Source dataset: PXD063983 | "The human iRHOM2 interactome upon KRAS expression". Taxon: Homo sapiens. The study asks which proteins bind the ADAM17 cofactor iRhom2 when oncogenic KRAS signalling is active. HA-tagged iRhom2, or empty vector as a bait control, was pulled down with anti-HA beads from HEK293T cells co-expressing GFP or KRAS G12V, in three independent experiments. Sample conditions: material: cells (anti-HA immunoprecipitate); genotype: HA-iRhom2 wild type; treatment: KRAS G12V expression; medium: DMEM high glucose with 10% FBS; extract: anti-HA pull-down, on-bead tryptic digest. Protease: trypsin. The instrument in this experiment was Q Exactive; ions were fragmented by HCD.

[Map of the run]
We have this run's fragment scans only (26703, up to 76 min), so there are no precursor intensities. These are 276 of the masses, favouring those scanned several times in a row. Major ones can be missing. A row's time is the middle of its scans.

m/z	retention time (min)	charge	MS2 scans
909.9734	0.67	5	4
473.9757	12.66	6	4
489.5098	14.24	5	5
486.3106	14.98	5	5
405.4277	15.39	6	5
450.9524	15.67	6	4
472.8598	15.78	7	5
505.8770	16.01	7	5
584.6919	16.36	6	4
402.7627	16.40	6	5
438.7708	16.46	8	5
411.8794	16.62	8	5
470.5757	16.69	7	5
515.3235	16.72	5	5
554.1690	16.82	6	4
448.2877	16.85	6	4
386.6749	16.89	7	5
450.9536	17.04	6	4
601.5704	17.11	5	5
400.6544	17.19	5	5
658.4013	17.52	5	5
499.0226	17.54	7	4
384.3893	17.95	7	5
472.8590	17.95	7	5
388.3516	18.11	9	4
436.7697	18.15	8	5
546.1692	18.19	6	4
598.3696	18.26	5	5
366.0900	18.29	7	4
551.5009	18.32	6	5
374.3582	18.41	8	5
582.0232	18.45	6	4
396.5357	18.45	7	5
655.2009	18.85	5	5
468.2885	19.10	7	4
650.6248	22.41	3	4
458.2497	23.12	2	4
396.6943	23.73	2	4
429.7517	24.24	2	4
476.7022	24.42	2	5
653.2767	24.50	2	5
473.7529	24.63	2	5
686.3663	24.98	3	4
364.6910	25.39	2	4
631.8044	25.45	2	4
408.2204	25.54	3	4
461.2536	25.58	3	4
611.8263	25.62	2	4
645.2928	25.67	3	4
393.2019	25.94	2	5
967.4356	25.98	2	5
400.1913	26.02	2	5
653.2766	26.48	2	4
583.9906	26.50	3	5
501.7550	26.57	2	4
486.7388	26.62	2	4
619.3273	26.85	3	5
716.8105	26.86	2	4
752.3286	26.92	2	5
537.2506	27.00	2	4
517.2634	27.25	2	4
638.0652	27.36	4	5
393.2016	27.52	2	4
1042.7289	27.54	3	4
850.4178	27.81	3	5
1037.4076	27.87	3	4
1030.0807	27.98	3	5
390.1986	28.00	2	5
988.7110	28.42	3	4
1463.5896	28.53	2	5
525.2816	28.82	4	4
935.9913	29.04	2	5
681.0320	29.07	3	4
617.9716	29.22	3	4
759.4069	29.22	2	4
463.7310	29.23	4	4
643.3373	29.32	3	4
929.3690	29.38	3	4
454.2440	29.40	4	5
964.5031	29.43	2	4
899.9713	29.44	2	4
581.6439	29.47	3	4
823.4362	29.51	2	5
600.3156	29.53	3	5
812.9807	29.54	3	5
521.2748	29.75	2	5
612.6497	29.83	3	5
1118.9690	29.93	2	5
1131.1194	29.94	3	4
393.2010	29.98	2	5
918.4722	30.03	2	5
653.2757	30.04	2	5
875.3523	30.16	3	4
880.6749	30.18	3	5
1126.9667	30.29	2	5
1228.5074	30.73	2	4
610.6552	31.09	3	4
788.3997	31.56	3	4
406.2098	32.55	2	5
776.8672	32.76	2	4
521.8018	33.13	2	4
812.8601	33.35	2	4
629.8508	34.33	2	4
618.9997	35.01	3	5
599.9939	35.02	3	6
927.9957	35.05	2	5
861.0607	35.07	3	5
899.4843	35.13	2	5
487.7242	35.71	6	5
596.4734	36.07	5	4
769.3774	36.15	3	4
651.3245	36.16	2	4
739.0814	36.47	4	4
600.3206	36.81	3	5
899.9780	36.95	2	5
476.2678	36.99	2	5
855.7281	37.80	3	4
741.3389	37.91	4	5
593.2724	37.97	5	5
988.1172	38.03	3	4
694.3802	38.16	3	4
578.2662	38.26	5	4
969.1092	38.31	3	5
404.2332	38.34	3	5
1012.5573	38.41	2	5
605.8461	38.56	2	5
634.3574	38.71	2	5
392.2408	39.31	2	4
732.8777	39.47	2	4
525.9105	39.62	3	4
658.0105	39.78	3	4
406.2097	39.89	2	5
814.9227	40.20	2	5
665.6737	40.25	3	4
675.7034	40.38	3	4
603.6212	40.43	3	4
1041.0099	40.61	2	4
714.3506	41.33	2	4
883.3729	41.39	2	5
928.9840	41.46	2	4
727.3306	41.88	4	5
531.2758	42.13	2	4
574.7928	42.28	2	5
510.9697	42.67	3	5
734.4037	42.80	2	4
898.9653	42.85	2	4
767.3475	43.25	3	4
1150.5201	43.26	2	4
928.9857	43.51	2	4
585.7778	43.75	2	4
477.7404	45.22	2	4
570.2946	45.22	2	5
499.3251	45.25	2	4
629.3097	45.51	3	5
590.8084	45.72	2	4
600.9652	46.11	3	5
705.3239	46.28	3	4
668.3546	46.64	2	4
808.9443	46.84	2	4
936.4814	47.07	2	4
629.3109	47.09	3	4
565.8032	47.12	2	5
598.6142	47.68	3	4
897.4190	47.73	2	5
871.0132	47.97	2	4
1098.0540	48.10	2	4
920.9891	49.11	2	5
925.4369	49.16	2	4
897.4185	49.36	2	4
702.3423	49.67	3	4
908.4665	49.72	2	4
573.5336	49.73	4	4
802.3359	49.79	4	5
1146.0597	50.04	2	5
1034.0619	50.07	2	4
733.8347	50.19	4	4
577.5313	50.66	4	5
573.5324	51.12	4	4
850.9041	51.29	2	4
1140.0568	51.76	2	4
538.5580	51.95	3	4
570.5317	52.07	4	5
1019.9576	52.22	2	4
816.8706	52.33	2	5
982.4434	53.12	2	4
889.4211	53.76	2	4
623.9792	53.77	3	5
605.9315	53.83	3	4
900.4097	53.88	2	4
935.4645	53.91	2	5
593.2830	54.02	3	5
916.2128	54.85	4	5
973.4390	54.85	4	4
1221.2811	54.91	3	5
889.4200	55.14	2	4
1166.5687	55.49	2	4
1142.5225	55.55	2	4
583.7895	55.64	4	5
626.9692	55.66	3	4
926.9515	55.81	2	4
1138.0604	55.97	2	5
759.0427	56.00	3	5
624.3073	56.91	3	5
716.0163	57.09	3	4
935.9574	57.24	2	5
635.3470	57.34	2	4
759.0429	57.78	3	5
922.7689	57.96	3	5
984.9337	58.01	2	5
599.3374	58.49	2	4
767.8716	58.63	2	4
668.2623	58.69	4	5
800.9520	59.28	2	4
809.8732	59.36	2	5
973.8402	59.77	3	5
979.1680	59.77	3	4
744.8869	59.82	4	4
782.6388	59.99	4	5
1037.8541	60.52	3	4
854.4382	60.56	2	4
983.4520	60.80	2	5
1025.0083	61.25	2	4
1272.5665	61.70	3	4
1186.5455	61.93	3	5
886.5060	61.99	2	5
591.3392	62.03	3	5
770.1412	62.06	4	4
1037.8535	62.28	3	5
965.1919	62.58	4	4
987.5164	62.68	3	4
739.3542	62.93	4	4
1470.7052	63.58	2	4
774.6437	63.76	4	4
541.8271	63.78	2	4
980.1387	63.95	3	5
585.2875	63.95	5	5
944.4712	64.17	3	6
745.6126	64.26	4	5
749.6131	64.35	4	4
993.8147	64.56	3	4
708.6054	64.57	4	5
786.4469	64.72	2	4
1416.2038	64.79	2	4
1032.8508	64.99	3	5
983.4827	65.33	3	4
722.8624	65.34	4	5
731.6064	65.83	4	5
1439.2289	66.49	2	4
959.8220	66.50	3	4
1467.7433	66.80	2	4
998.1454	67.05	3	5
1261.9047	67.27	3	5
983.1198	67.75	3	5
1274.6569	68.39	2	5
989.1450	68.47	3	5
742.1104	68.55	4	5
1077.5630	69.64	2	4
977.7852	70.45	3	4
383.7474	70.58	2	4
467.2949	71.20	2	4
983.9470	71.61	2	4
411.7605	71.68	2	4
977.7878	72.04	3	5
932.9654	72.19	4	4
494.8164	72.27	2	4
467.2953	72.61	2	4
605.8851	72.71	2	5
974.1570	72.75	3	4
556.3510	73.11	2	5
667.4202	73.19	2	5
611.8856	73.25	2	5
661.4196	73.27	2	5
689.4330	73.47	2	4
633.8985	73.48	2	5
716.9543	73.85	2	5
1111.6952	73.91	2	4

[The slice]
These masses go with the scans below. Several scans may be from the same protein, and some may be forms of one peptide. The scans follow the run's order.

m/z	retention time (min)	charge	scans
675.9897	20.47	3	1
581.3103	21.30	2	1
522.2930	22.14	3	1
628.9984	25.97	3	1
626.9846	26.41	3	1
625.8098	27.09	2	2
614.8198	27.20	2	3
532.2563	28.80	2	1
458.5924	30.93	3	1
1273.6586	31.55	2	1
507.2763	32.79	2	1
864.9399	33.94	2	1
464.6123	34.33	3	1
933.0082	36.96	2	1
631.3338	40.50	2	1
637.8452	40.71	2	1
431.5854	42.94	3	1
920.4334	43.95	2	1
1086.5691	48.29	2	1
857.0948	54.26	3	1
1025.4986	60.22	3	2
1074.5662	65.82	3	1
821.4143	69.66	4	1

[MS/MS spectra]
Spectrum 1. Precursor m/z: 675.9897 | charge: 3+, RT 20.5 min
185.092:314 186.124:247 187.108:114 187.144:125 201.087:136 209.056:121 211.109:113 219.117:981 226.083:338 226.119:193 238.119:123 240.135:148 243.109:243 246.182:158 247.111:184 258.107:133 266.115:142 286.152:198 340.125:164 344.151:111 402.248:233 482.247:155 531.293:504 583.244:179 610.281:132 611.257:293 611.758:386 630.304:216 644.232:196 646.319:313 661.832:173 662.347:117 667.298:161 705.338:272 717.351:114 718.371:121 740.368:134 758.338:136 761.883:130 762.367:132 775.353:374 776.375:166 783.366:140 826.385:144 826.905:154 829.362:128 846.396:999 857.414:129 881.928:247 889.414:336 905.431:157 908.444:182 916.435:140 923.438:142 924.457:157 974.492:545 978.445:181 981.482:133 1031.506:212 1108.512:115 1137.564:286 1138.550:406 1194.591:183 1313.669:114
Top hit: M[Oxidation]VQEAEK[Carbamidomethyl]YKAEDEVQR
ID confidence: moderate, 70%
Protein: Heat shock 70 kDa protein 1A (HSPA1A, P0DMV8), if the peptide is right
Labelled peaks: 402.25 y3 | 531.29 y4 | 646.32 y5 | 775.35 y6 | 846.40 y7 | 974.49 y8 | 1137.56 y9 | 661.83 y10^2+ | 761.88 y12^2+ | 826.39 y13^2+ | 247.11 b2 | 889.41 b7 | 286.15 y2-17 | 758.34 y6-17 | 829.36 y7-17 | 717.35 y11-18^2+ | 881.93 y14-17^2+ | 219.12 a2 | 201.09 EA internal | 258.11 QE internal

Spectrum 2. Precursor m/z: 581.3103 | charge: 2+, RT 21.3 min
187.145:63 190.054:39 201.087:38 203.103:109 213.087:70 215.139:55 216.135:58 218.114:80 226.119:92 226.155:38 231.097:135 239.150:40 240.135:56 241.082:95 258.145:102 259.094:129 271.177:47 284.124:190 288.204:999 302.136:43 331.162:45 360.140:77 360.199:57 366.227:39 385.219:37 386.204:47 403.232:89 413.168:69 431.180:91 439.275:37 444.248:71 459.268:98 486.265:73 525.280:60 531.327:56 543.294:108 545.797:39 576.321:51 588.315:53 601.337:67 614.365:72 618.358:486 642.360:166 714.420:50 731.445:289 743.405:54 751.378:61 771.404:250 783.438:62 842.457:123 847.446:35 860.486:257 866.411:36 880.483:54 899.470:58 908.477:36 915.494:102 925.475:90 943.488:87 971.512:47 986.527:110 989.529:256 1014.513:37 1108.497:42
Top hit: ATEEISKDLR
ID confidence: very high, 99%
Protein: ATPase family AAA domain-containing protein 3B (ATAD3B, Q5T9A4)
Labelled peaks: 288.20 y2 | 403.23 y3 | 531.33 y4 | 618.36 y5 | 731.45 y6 | 366.23 y6^2+ | 860.49 y7 | 989.53 y8 | 545.80 y9^2+ | 302.14 b3 | 431.18 b4 | 271.18 y2-17 | 385.22 y3-18 | 386.20 y3-17 | 601.34 y5-17 | 714.42 y6-17 | 971.51 y8-18 | 486.27 y8-18^2+ | 284.12 b3-18 | 413.17 b4-18 | 203.10 TE-28 internal | 213.09 TE-18 internal | 216.14 SK internal | 231.10 TE internal | 241.08 EE-18 internal | 259.09 EE internal | 331.16 SKD internal | 360.14 TEE internal | 444.25 ISKD internal

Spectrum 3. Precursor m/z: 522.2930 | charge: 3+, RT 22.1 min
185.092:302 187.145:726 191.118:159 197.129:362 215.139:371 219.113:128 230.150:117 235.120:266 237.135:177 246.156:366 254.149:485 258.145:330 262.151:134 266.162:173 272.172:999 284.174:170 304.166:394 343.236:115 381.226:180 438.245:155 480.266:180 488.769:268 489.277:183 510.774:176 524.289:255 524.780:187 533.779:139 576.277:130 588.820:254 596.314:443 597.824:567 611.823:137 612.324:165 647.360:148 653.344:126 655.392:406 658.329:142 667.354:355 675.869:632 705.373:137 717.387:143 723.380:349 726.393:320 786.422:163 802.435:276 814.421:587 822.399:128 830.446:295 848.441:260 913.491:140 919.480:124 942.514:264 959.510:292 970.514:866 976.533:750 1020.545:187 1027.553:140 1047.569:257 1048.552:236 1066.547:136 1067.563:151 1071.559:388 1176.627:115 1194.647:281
Top hit: LTGVFAPRPSTGPHK
ID confidence: very high, 99%
Protein: Small ribosomal subunit protein eS4, X isoform (RPS4X, P62701) (or a close relative)
Labelled peaks: 284.17 y2 | 381.23 y3 | 191.12 y3^2+ | 438.25 y4 | 723.38 y7 | 976.53 y9 | 488.77 y9^2+ | 1047.57 y10 | 524.29 y10^2+ | 1194.65 y11 | 597.82 y11^2+ | 647.36 y12^2+ | 675.87 y13^2+ | 726.39 y14^2+ | 215.14 b2 | 266.16 y2-18 | 705.37 y7-18 | 959.51 y9-17 | 1176.63 y11-18 | 588.82 y11-18^2+ | 667.35 y13-17^2+ | 717.39 y14-18^2+ | 197.13 b2-18 | 254.15 b3-18 | 187.15 a2 | 185.09 PS internal | 219.11 FA internal | 235.12 PH internal | 258.15 TGV internal | 304.17 GVF internal | 596.31 PRPSTG internal

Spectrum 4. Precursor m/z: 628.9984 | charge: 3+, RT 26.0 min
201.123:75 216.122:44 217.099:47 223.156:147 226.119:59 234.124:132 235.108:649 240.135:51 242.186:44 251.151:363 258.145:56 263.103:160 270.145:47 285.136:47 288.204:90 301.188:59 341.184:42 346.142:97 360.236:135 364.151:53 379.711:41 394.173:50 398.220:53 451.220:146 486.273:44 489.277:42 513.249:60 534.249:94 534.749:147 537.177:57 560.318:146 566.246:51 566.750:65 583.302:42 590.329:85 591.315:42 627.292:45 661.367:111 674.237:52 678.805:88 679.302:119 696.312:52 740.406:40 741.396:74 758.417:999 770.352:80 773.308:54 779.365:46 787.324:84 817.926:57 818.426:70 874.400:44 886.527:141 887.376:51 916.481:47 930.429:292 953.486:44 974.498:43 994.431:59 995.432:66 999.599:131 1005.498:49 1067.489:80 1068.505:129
Top hit: LHFDNC[Carbamidomethyl]VLKPATEGKR
ID confidence: very high, 99%
Protein: ATPase family AAA domain-containing protein 3B (ATAD3B, Q5T9A4)
Labelled peaks: 360.24 y3 | 489.28 y4 | 590.33 y5 | 661.37 y6 | 758.42 y7 | 379.71 y7^2+ | 886.53 y8 | 999.60 y9 | 817.93 y14^2+ | 251.15 b2 | 398.22 b3 | 513.25 b4 | 627.29 b5 | 787.32 b6 | 740.41 y7-18 | 741.40 y7-17 | 223.16 a2 | 270.15 PAT internal | 537.18 FDNC[Carbamidomethyl] internal | 818.43 y14^2+ iso1

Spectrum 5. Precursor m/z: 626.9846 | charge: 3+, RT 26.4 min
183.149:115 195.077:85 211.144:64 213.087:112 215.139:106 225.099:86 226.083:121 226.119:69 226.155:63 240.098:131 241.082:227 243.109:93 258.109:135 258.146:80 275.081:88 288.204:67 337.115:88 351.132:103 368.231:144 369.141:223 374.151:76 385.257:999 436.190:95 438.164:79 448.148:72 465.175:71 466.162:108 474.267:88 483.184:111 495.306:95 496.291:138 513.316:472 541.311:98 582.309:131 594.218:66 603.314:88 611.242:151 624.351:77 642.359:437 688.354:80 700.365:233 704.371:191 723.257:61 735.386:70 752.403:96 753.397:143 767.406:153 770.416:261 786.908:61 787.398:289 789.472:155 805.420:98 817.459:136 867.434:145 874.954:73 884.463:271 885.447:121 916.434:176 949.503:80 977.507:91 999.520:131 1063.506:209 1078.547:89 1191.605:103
Top hit: SKGC[Carbamidomethyl]GVVKFESPEVAER
ID confidence: high, 90%
Protein: Heterogeneous nuclear ribonucleoprotein M (HNRNPM, P52272)
Labelled peaks: 474.27 y4 | 603.31 y5 | 700.37 y6 | 787.40 y7 | 916.43 y8 | 1063.51 y9 | 1191.61 y10 | 688.35 b7

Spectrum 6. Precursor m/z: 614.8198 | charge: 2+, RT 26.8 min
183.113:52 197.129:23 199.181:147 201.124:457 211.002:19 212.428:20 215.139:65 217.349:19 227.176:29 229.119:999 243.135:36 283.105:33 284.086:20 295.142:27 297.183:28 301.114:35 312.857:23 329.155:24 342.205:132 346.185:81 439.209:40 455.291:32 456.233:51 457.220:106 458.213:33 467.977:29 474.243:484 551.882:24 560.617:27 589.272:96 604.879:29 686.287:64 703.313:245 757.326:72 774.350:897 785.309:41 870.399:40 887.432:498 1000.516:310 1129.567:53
Top hit: VEIIANDQGNR
ID confidence: moderate, 75%
Not ruled out: VEILANDQGNR - very low, 25%
The sequence fits with Ile and with Leu.
Protein: Heat shock 70 kDa protein 1A (HSPA1A, P0DMV8) (or a close relative)
Labelled peaks (top candidate): 346.19 y3 | 474.24 y4 | 589.27 y5 | 295.14 y5^2+ | 703.31 y6 | 774.35 y7 | 887.43 y8 | 1000.52 y9 | 1129.57 y10 | 229.12 b2 | 342.21 b3 | 455.29 b4 | 329.16 y3-17 | 456.23 y4-18 | 457.22 y4-17 | 686.29 y6-17 | 757.33 y7-17 | 870.40 y8-17 | 201.12 a2 | 199.18 II-28 internal | 215.14 EI-28 internal | 227.18 II internal | 243.14 EI internal | 301.11 AND internal

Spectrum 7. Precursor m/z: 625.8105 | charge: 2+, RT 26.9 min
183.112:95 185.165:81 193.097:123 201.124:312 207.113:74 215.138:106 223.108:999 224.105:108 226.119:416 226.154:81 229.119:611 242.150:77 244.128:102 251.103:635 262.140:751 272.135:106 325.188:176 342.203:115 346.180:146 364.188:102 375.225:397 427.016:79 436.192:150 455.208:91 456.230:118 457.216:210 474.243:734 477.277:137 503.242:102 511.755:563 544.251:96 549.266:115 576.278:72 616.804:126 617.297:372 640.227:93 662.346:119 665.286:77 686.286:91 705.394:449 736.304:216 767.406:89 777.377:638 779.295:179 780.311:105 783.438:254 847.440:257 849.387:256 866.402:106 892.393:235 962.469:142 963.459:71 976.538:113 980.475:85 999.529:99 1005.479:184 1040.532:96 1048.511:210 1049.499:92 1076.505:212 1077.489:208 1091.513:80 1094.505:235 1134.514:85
Top hit: no reliable match

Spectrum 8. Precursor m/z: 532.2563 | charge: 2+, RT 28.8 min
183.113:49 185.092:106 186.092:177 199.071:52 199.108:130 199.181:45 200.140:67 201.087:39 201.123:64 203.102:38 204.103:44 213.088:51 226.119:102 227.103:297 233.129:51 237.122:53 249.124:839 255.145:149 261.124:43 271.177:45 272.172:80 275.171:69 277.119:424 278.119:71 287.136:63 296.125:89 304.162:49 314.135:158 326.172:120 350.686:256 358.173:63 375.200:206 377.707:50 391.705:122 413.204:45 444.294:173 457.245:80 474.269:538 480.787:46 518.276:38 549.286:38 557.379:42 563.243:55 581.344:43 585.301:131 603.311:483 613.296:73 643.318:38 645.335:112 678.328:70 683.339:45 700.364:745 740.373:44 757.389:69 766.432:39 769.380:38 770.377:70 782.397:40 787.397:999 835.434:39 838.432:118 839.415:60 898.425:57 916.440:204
Compared with scan 5, the neutral mass is about 815.43 Da lighter. Shared peaks include scan 5's y4, y5, y6, y7 and y8.
Top hit: FESPEVAER
ID confidence: very high, 99%
Protein: Heterogeneous nuclear ribonucleoprotein M (HNRNPM, P52272)
Labelled peaks: 304.16 y2 | 375.20 y3 | 474.27 y4 | 603.31 y5 | 700.36 y6 | 350.69 y6^2+ | 787.40 y7 | 916.44 y8 | 277.12 b2 | 287.14 y2-17 | 358.17 y3-17 | 457.25 y4-17 | 585.30 y5-18 | 683.34 y6-17 | 769.38 y7-18 | 770.38 y7-17 | 898.43 y8-18 | 249.12 a2 | 185.09 SP internal | 199.11 PE-28 internal | 201.09 AE internal | 227.10 PE internal | 296.13 ESP-18 internal | 314.14 ESP internal | 326.17 PEV internal | 413.20 SPEV internal

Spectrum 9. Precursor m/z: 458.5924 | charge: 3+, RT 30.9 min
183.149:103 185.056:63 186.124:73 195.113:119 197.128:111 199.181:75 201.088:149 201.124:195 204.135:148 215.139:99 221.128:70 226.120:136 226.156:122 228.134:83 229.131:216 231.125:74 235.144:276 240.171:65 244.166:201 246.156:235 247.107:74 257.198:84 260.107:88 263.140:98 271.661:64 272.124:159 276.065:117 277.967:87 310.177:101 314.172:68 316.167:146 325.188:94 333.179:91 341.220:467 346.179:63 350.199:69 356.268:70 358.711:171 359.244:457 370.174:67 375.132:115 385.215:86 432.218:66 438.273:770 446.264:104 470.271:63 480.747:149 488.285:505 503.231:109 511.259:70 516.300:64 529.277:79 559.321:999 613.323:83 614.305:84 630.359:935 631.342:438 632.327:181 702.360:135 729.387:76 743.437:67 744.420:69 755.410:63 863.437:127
Top hit: KKVC[Carbamidomethyl]DIAAELAR
ID confidence: very high, 99%
Protein: Importin-5 (IPO5, O00410)
Labelled peaks: 246.16 y2 | 359.24 y3 | 488.29 y4 | 559.32 y5 | 630.36 y6 | 743.44 y7 | 257.20 b2 | 356.27 b3 | 516.30 b4 | 316.17 b5^2+ | 744.42 b6 | 229.13 y2-17 | 470.27 y4-18 | 240.17 b2-17 | 613.32 b5-18 | 614.31 b5-17 | 272.12 AAE internal | 314.17 AEL internal | 503.23 KVC[Carbamidomethyl]D internal

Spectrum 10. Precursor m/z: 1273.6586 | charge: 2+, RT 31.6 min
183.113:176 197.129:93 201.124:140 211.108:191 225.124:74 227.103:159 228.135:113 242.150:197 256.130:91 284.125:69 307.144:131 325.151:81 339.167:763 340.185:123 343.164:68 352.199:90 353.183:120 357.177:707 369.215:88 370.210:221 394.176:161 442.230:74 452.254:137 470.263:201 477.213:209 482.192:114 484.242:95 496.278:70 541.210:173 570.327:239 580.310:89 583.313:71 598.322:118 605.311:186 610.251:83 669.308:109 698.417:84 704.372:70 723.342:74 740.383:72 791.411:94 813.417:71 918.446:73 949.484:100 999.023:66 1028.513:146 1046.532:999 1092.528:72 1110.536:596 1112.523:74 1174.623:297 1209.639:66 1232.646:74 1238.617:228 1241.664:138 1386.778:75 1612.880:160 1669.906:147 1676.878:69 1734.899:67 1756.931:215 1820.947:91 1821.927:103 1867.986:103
Top hit: none found

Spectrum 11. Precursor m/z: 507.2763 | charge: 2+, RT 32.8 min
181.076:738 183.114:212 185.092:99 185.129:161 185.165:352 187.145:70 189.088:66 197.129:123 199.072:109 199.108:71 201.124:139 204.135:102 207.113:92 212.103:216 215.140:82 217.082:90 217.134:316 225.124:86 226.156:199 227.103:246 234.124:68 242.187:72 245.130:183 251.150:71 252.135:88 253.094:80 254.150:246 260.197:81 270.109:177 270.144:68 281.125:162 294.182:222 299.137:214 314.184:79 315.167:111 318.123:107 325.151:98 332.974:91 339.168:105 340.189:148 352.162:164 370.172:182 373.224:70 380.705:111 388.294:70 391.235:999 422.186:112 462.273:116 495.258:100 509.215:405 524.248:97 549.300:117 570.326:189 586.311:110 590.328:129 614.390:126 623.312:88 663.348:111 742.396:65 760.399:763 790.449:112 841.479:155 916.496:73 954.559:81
Top hit: PGVPNSAPFK
ID confidence: very high, 99%
Protein: Guanine nucleotide-binding protein-like 3 (GNL3, Q9BVP2)
Labelled peaks: 294.18 y2 | 391.24 y3 | 462.27 y4 | 549.30 y5 | 663.35 y6 | 760.40 y7 | 380.71 y7^2+ | 916.50 y9 | 254.15 b3 | 623.31 b7 | 373.22 y3-18 | 742.40 y7-18 | 226.16 a3 | 281.13 PNS-18 internal | 299.14 PNS internal | 370.17 PNSA internal

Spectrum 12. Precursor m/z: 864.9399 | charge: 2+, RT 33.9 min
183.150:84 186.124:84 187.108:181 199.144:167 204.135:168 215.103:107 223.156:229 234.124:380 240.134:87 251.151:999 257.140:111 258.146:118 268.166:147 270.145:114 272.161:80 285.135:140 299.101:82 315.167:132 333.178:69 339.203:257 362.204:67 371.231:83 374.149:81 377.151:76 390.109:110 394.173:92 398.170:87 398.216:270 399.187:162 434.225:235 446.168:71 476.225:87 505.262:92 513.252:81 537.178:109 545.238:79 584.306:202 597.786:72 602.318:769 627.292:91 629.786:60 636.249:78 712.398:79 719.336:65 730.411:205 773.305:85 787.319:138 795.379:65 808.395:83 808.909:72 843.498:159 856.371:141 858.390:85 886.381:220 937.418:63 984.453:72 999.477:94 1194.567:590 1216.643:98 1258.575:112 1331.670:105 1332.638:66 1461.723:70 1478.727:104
Compared with scan 4, the neutral mass is about 156.11 Da lighter. Shared peaks include scan 4's b2, b3, b4, b5 and b6. Shifted by that mass: that scan's y3 to 204.14 (y2 here), y4 to 333.18 (y3 here), y5 to 434.23 (y4 here), y6 to 505.26 (y5 here), y7 to 602.32 (y6 here).
Top hit: LHFDNC[Carbamidomethyl]VLKPATEGK
ID confidence: very high, 99%
Protein: ATPase family AAA domain-containing protein 3B (ATAD3B, Q5T9A4)
Labelled peaks: 204.14 y2 | 333.18 y3 | 434.23 y4 | 505.26 y5 | 602.32 y6 | 730.41 y7 | 843.50 y8 | 1216.64 y11 | 1331.67 y12 | 1478.73 y13 | 808.40 y14^2+ | 251.15 b2 | 398.22 b3 | 513.25 b4 | 627.29 b5 | 787.32 b6 | 886.38 b7 | 999.48 b8 | 186.12 y2-18 | 187.11 y2-17 | 315.17 y3-18 | 584.31 y6-18 | 712.40 y7-18 | 1461.72 y13-17 | 223.16 a2 | 858.39 a7 | 257.14 HF-28 internal | 270.15 PAT internal | 285.14 HF internal | 374.15 NC[Carbamidomethyl]V internal | 390.11 DNC[Carbamidomethyl] internal | 399.19 PATE internal | 537.18 FDNC[Carbamidomethyl] internal

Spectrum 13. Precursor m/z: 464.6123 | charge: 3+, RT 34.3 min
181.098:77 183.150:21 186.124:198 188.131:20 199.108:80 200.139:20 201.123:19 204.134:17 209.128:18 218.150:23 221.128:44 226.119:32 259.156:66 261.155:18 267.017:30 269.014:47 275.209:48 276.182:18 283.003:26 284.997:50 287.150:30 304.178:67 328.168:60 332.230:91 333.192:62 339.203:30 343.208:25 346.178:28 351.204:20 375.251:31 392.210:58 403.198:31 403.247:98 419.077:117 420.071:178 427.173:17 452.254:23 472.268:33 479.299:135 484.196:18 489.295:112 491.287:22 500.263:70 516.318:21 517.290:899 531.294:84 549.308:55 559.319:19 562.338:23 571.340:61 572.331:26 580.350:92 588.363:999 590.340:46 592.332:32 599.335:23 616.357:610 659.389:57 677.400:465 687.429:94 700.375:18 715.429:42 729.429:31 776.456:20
Top hit: RFVNVVPTFGKK
ID confidence: very high, 99%
Protein: Ubiquitin-like FUBI-ribosomal protein eS30 fusion protein (FAU, P62861)
Labelled peaks: 275.21 y2 | 332.23 y3 | 479.30 y4 | 580.35 y5 | 677.40 y6 | 339.20 y6^2+ | 304.18 b2 | 403.25 b3 | 517.29 b4 | 616.36 b5 | 715.43 b6 | 559.32 b10^2+ | 562.34 y5-18 | 659.39 y6-18 | 287.15 b2-17 | 500.26 b4-17 | 599.34 b5-17 | 276.18 a2 | 375.25 a3 | 489.30 a4 | 588.36 a5 | 687.43 a6 | 181.10 PT-18 internal | 186.12 GK internal | 199.11 PT internal | 328.17 PTF-18 internal | 333.19 FGK internal | 346.18 PTF internal | 403.20 PTFG internal | 531.29 PTFGK internal

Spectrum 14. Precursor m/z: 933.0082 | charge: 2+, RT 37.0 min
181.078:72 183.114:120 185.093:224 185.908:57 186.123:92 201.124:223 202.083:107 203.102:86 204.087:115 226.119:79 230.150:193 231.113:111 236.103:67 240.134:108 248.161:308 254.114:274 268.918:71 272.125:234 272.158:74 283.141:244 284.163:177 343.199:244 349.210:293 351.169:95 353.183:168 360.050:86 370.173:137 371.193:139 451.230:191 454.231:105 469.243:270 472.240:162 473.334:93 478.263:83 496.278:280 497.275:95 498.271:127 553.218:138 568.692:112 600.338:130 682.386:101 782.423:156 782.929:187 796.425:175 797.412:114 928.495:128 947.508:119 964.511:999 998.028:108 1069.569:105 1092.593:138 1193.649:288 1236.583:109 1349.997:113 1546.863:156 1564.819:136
Top hit: LSTPSSVTKPANSVFTTK
ID confidence: very high, 99%
Protein: Zinc finger CCCH-type antiviral protein 1 (ZC3HAV1, Q7Z2W4)
Labelled peaks: 248.16 y2 | 349.21 y3 | 496.28 y4 | 682.39 y6 | 796.43 y7 | 964.51 y9 | 1092.59 y10 | 1193.65 y11 | 782.42 y15^2+ | 201.12 b2 | 1069.57 b11 | 230.15 y2-18 | 478.26 y4-18 | 183.11 b2-18 | 284.16 b3-18 | 254.11 PSS-18 internal | 272.13 PSS internal | 283.14 PAN internal | 370.17 PANS internal | 371.19 PSSV internal | 469.24 PANSV internal | 472.24 PSSVT internal | 600.34 PSSVTK internal | 782.93 y15^2+ iso1

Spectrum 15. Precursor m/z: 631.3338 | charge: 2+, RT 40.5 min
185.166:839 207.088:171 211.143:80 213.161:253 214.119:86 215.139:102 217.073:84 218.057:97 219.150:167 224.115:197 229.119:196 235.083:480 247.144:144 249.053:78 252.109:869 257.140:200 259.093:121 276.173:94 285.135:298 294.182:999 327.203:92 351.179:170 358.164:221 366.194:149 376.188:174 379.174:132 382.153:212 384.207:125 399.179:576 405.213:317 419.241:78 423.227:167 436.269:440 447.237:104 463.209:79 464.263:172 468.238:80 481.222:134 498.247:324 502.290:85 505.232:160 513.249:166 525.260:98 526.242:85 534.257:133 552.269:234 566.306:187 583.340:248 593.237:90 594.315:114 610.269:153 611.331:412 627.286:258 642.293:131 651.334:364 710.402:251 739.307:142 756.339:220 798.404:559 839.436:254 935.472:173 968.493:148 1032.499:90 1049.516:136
Top hit: LVNHFVEEFK
ID confidence: very high, 99%
Protein: Heat shock 70 kDa protein 1A (HSPA1A, P0DMV8)
Labelled peaks: 294.18 y2 | 423.23 y3 | 552.27 y4 | 651.33 y5 | 798.40 y6 | 935.47 y7 | 468.24 y7^2+ | 1049.52 y8 | 525.26 y8^2+ | 213.16 b2 | 327.20 b3 | 464.26 b4 | 611.33 b5 | 710.40 b6 | 839.44 b7 | 968.49 b8 | 276.17 y2-18 | 405.21 y3-18 | 534.26 y4-18 | 1032.50 y8-17 | 447.24 b4-17 | 594.32 b5-17 | 185.17 a2 | 436.27 a4 | 583.34 a5 | 214.12 VN internal | 219.15 FV-28 internal | 224.12 NH-28 internal | 229.12 VE internal | 247.14 FV internal | 252.11 NH internal | 257.14 HF-28 internal | 259.09 EE internal | 285.14 HF internal | 351.18 VNH internal | 358.16 VEE internal | 376.19 FVE internal | 384.21 HFV internal | 399.18 NHF internal | 498.25 VNHF internal | 505.23 FVEE internal | 513.25 HFVE internal

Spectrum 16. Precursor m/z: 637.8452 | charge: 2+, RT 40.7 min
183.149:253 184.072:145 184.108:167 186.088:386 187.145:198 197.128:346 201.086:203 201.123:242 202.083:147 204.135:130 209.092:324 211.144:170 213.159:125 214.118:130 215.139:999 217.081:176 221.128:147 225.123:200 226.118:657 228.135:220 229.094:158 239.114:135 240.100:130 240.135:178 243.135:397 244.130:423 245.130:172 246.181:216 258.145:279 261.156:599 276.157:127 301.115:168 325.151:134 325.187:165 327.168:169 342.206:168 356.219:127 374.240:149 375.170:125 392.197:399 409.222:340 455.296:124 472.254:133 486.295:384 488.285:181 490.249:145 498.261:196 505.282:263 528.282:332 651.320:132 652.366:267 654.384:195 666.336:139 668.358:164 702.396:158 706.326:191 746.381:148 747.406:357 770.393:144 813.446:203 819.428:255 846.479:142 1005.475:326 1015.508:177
Top hit: NADKVLELMNK
ID confidence: very high, 99%
Protein: Nuclear pore complex protein Nup93 (NUP93, Q8N1F7)
Labelled peaks: 261.16 y2 | 392.20 y3 | 505.28 y4 | 747.41 y6 | 846.48 y7 | 186.09 b2 | 301.12 b3 | 528.28 b5 | 244.13 y2-17 | 375.17 y3-17 | 342.21 VLE internal | 356.22 LEL internal

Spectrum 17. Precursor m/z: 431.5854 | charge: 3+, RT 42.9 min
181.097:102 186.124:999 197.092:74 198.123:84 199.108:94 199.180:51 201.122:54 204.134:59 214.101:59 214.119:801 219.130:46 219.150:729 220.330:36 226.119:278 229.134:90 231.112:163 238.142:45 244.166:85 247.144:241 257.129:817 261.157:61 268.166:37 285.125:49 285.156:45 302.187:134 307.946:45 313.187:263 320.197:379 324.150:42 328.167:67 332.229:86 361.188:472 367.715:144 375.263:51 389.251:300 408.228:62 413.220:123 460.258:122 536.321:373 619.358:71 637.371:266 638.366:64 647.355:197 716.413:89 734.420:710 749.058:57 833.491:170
Top hit: FVNVVPTFGKK[Carbamidomethyl]
ID confidence: low, 45%
Not ruled out: FVNVVPTFGK[Carbamidomethyl]K - very low, 30%
Too few site-determining ions to place the modification firmly.
Protein: Ubiquitin-like FUBI-ribosomal protein eS30 fusion protein (FAU, P62861), if the peptide is right
Labelled peaks (top candidate): 204.13 y1 | 332.23 y2 | 389.25 y3 | 536.32 y4 | 637.37 y5 | 734.42 y6 | 367.72 y6^2+ | 833.49 y7 | 247.14 b2 | 361.19 b3 | 460.26 b4 | 186.12 y1-18 | 619.36 y5-18 | 716.41 y6-18 | 229.13 b2-18 | 638.37 b6-18 | 219.15 a2 | 181.10 PT-18 internal | 199.11 PT internal | 214.12 VN internal | 313.19 VNV internal

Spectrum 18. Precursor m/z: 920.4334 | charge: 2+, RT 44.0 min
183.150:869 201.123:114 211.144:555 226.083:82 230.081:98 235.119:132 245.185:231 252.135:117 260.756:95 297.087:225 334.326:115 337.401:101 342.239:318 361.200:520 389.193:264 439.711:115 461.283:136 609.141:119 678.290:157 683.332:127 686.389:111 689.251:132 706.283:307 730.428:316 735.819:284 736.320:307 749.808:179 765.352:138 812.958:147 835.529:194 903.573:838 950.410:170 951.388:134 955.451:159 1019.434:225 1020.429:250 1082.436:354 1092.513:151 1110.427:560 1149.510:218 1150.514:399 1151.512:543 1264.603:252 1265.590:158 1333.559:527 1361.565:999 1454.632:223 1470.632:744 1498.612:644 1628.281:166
Top hit: MSC[Carbamidomethyl]GGGRPFC[Carbamidomethyl]PPGHPLL
ID confidence: high, 90%
Protein: ATPase family AAA domain-containing protein 3B (ATAD3B, Q5T9A4)
Labelled peaks: 245.19 y2 | 342.24 y3 | 730.43 y7 | 706.28 b7 | 950.41 b9 | 1110.43 b10 | 1361.57 b13 | 1498.61 b14 | 749.81 b14^2+ | 689.25 b7-17 | 1082.44 a10 | 1333.56 a13 | 252.14 PPG internal | 389.19 PPGH internal

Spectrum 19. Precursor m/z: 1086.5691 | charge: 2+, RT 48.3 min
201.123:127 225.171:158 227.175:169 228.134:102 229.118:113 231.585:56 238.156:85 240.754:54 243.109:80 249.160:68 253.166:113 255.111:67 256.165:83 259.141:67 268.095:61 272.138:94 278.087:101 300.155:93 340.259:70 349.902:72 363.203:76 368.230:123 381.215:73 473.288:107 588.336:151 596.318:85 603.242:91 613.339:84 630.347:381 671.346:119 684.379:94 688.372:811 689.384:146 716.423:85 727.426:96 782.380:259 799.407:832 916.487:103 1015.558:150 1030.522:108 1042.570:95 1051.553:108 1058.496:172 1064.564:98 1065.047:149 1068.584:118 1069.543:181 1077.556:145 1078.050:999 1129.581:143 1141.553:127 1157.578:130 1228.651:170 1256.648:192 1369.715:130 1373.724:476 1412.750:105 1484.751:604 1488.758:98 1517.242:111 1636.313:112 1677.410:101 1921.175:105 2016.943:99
Top hit: RLTQNADC[Carbamidomethyl]VVVLDNTALNR
ID confidence: very high, 99%
Protein: Tubulin gamma-1 chain (TUBG1, P23258) (or a close relative)
Labelled peaks: 473.29 y4 | 688.37 y6 | 916.49 y8 | 1015.56 y9 | 1373.72 y12 | 1488.76 y13 | 613.34 b5 | 684.38 b6 | 799.41 b7 | 1058.50 b9 | 1157.58 b10 | 1256.65 b11 | 1369.72 b12 | 1484.75 b13 | 272.14 y2-17 | 671.35 y6-17 | 253.17 b2-17 | 596.32 b5-17 | 782.38 b7-17 | 1129.58 a10 | 1228.65 a11 | 1077.56 precursor-18^2+ | 1078.05 precursor-17^2+ | 201.12 LD-28 internal | 228.13 LN internal | 229.12 LD internal | 243.11 QN internal

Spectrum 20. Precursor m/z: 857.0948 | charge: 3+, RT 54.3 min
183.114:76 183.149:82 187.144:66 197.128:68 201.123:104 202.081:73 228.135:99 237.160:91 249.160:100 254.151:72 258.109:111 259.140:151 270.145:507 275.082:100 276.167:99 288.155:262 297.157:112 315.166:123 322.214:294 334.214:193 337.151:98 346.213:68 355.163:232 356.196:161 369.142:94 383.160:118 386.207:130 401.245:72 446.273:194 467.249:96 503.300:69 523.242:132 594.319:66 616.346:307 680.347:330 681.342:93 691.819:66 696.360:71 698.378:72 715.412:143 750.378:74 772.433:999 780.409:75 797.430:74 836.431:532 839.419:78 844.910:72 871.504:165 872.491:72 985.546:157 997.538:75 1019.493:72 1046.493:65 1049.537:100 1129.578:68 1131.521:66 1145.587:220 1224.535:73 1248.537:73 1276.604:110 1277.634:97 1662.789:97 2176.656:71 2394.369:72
Top hit: SSIINSLKQEQMC[Carbamidomethyl]NVGVSM[Oxidation]GLTR via the M+1 peak
ID confidence: high, 85%
Protein: Guanine nucleotide-binding protein-like 3 (GNL3, Q9BVP2)
Labelled peaks: 276.17 y2 | 446.27 y4 | 297.16 y5^2+ | 680.35 y6 | 836.43 y8 | 1049.54 y10 | 288.16 b3 | 401.25 b4 | 715.41 b7 | 259.14 y2-17 | 616.35 y6-64 | 772.43 y8-64 | 871.50 y9-64 | 985.55 y10-64 | 270.15 b3-18 | 698.38 b7-17 | 315.17 INS internal

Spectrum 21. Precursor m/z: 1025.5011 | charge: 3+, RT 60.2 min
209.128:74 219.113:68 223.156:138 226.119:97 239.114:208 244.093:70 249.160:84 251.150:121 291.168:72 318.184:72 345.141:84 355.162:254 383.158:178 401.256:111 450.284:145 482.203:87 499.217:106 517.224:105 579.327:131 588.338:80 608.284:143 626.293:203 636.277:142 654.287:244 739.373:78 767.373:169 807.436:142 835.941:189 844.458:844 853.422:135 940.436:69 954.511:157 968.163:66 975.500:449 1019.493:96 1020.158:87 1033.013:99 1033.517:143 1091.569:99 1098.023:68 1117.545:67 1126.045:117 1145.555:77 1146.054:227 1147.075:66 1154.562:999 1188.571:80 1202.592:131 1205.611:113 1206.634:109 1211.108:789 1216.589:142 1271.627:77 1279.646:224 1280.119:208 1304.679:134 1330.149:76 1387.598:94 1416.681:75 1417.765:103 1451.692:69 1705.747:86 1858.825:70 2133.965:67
Top hit: ATAGDTHLGGEDFDNRLVNHFVEEFKR
ID confidence: very high, 99%
Protein: Heat shock 70 kDa protein 1A (HSPA1A, P0DMV8)
Labelled peaks: 450.28 y3 | 579.33 y4 | 807.44 y6 | 954.51 y7 | 1091.57 y8 | 1205.61 y9 | 1304.68 y10 | 1417.77 y11 | 844.46 y13^2+ | 975.50 y15^2+ | 1033.01 y16^2+ | 1126.05 y18^2+ | 1154.56 y19^2+ | 1211.11 y20^2+ | 1279.65 y21^2+ | 1330.15 y22^2+ | 1451.69 y25^2+ | 517.22 b6 | 654.29 b7 | 767.37 b8 | 1387.60 b14 | 1188.57 y9-17 | 835.94 y13-17^2+ | 1117.55 y18-17^2+ | 1145.56 y19-18^2+ | 1146.05 y19-17^2+ | 1202.59 y20-17^2+ | 226.12 b3-18 | 499.22 b6-18 | 636.28 b7-18 | 626.29 a7 | 739.37 a8 | 1019.49 precursor-18^3+ | 223.16 HL-28 internal | 239.11 TH internal | 244.09 AGD internal | 251.15 HL internal | 345.14 TAGD internal | 1033.52 y16^2+ iso1

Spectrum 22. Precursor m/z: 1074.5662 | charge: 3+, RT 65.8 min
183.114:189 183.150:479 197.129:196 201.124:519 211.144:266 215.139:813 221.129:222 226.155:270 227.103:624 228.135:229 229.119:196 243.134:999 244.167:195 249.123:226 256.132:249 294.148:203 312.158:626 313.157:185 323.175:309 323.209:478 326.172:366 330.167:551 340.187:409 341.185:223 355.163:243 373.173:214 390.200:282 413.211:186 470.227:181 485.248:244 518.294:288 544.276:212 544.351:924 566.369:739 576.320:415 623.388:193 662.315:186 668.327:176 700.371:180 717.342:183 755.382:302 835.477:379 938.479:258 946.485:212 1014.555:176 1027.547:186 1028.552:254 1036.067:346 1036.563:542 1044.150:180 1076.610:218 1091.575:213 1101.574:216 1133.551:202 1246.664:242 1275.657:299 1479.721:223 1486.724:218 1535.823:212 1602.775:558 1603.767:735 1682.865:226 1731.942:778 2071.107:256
Top hit: LESLSAATTFEPLEPVKDTDIQGFLKNEK via the M+1 peak
ID confidence: high, 90%
Protein: Nuclear pore complex protein Nup93 (NUP93, Q8N1F7)
Labelled peaks: 390.20 y3 | 518.29 y4 | 835.48 y7 | 1076.61 y9 | 1535.82 y13 | 1731.94 y15 | 2071.11 y18 | 1036.07 y18^2+ | 243.13 b2 | 330.17 b3 | 373.17 y3-17 | 946.49 y8-17 | 1275.66 y11-17 | 1027.55 y18-17^2+ | 1091.58 y19-18^2+ | 312.16 b3-18 | 755.38 b8-18 | 215.14 a2 | 326.17 EPV internal | 340.19 EPL internal | 1036.56 y18^2+ iso1

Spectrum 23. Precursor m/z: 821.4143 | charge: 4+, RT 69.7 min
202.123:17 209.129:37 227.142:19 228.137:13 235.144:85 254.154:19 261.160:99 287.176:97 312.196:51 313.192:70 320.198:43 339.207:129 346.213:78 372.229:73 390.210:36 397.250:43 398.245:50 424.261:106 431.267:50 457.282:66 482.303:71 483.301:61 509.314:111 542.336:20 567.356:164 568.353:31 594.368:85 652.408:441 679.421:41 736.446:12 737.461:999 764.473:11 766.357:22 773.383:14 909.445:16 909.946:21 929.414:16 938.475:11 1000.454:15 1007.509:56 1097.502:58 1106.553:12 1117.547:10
Top hit: unidentified

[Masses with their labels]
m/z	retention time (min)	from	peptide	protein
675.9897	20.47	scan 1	M[Oxidation]VQEAEK[Carbamidomethyl]YKAEDEVQR (uncertain)	HSPA1A, if the peptide is right
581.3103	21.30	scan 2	ATEEISKDLR	ATAD3B
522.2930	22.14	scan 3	LTGVFAPRPSTGPHK	RPS4X (or a close relative)
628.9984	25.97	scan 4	LHFDNC[Carbamidomethyl]VLKPATEGKR	ATAD3B
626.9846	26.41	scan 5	SKGC[Carbamidomethyl]GVVKFESPEVAER	HNRNPM
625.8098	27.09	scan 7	unlabelled	-
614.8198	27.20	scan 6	VEIIANDQGNR (I or L uncertain)	HSPA1A (or a close relative)
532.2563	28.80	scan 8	FESPEVAER	HNRNPM
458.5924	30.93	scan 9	KKVC[Carbamidomethyl]DIAAELAR	IPO5
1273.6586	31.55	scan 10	unlabelled	-
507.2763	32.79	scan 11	PGVPNSAPFK	GNL3
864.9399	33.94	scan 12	LHFDNC[Carbamidomethyl]VLKPATEGK	ATAD3B
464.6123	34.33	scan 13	RFVNVVPTFGKK	FAU
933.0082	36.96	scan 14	LSTPSSVTKPANSVFTTK	ZC3HAV1
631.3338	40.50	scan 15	LVNHFVEEFK	HSPA1A
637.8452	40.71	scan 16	NADKVLELMNK	NUP93
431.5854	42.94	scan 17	FVNVVPTFGKK[Carbamidomethyl] (only a guess)	FAU, if the peptide is right
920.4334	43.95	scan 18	MSC[Carbamidomethyl]GGGRPFC[Carbamidomethyl]PPGHPLL	ATAD3B
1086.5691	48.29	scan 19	RLTQNADC[Carbamidomethyl]VVVLDNTALNR	TUBG1 (or a close relative)
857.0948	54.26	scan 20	SSIINSLKQEQMC[Carbamidomethyl]NVGVSM[Oxidation]GLTR via the M+1 peak	GNL3
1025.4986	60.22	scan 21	ATAGDTHLGGEDFDNRLVNHFVEEFKR	HSPA1A
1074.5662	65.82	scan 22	LESLSAATTFEPLEPVKDTDIQGFLKNEK via the M+1 peak	NUP93
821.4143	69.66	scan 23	unlabelled	-

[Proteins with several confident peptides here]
- Scans 2, 4, 12 and 18: 4 peptides of ATPase family AAA domain-containing protein 3B (ATAD3B, Q5T9A4). These scans cover residues 421-430, 487-502 and 632-648 of its 648 residues.
- Scans 5 and 8: 2 peptides of Heterogeneous nuclear ribonucleoprotein M (HNRNPM, P52272). These scans cover residues 691-707 of its 730 residues.
- Scans 6, 15 and 21: 3 peptides of Heat shock 70 kDa protein 1A (HSPA1A, P0DMV8). These scans cover residues 26-36 and 221-247 of its 641 residues. 1 of the peptides could also come from a close relative. Scan 1 may belong here too.
- Scans 11 and 20: 2 peptides of Guanine nucleotide-binding protein-like 3 (GNL3, Q9BVP2). These scans cover residues 48-57 and 268-290 of its 549 residues.
- Scans 16 and 22: 2 peptides of Nuclear pore complex protein Nup93 (NUP93, Q8N1F7). These scans cover residues 78-106 and 634-644 of its 819 residues.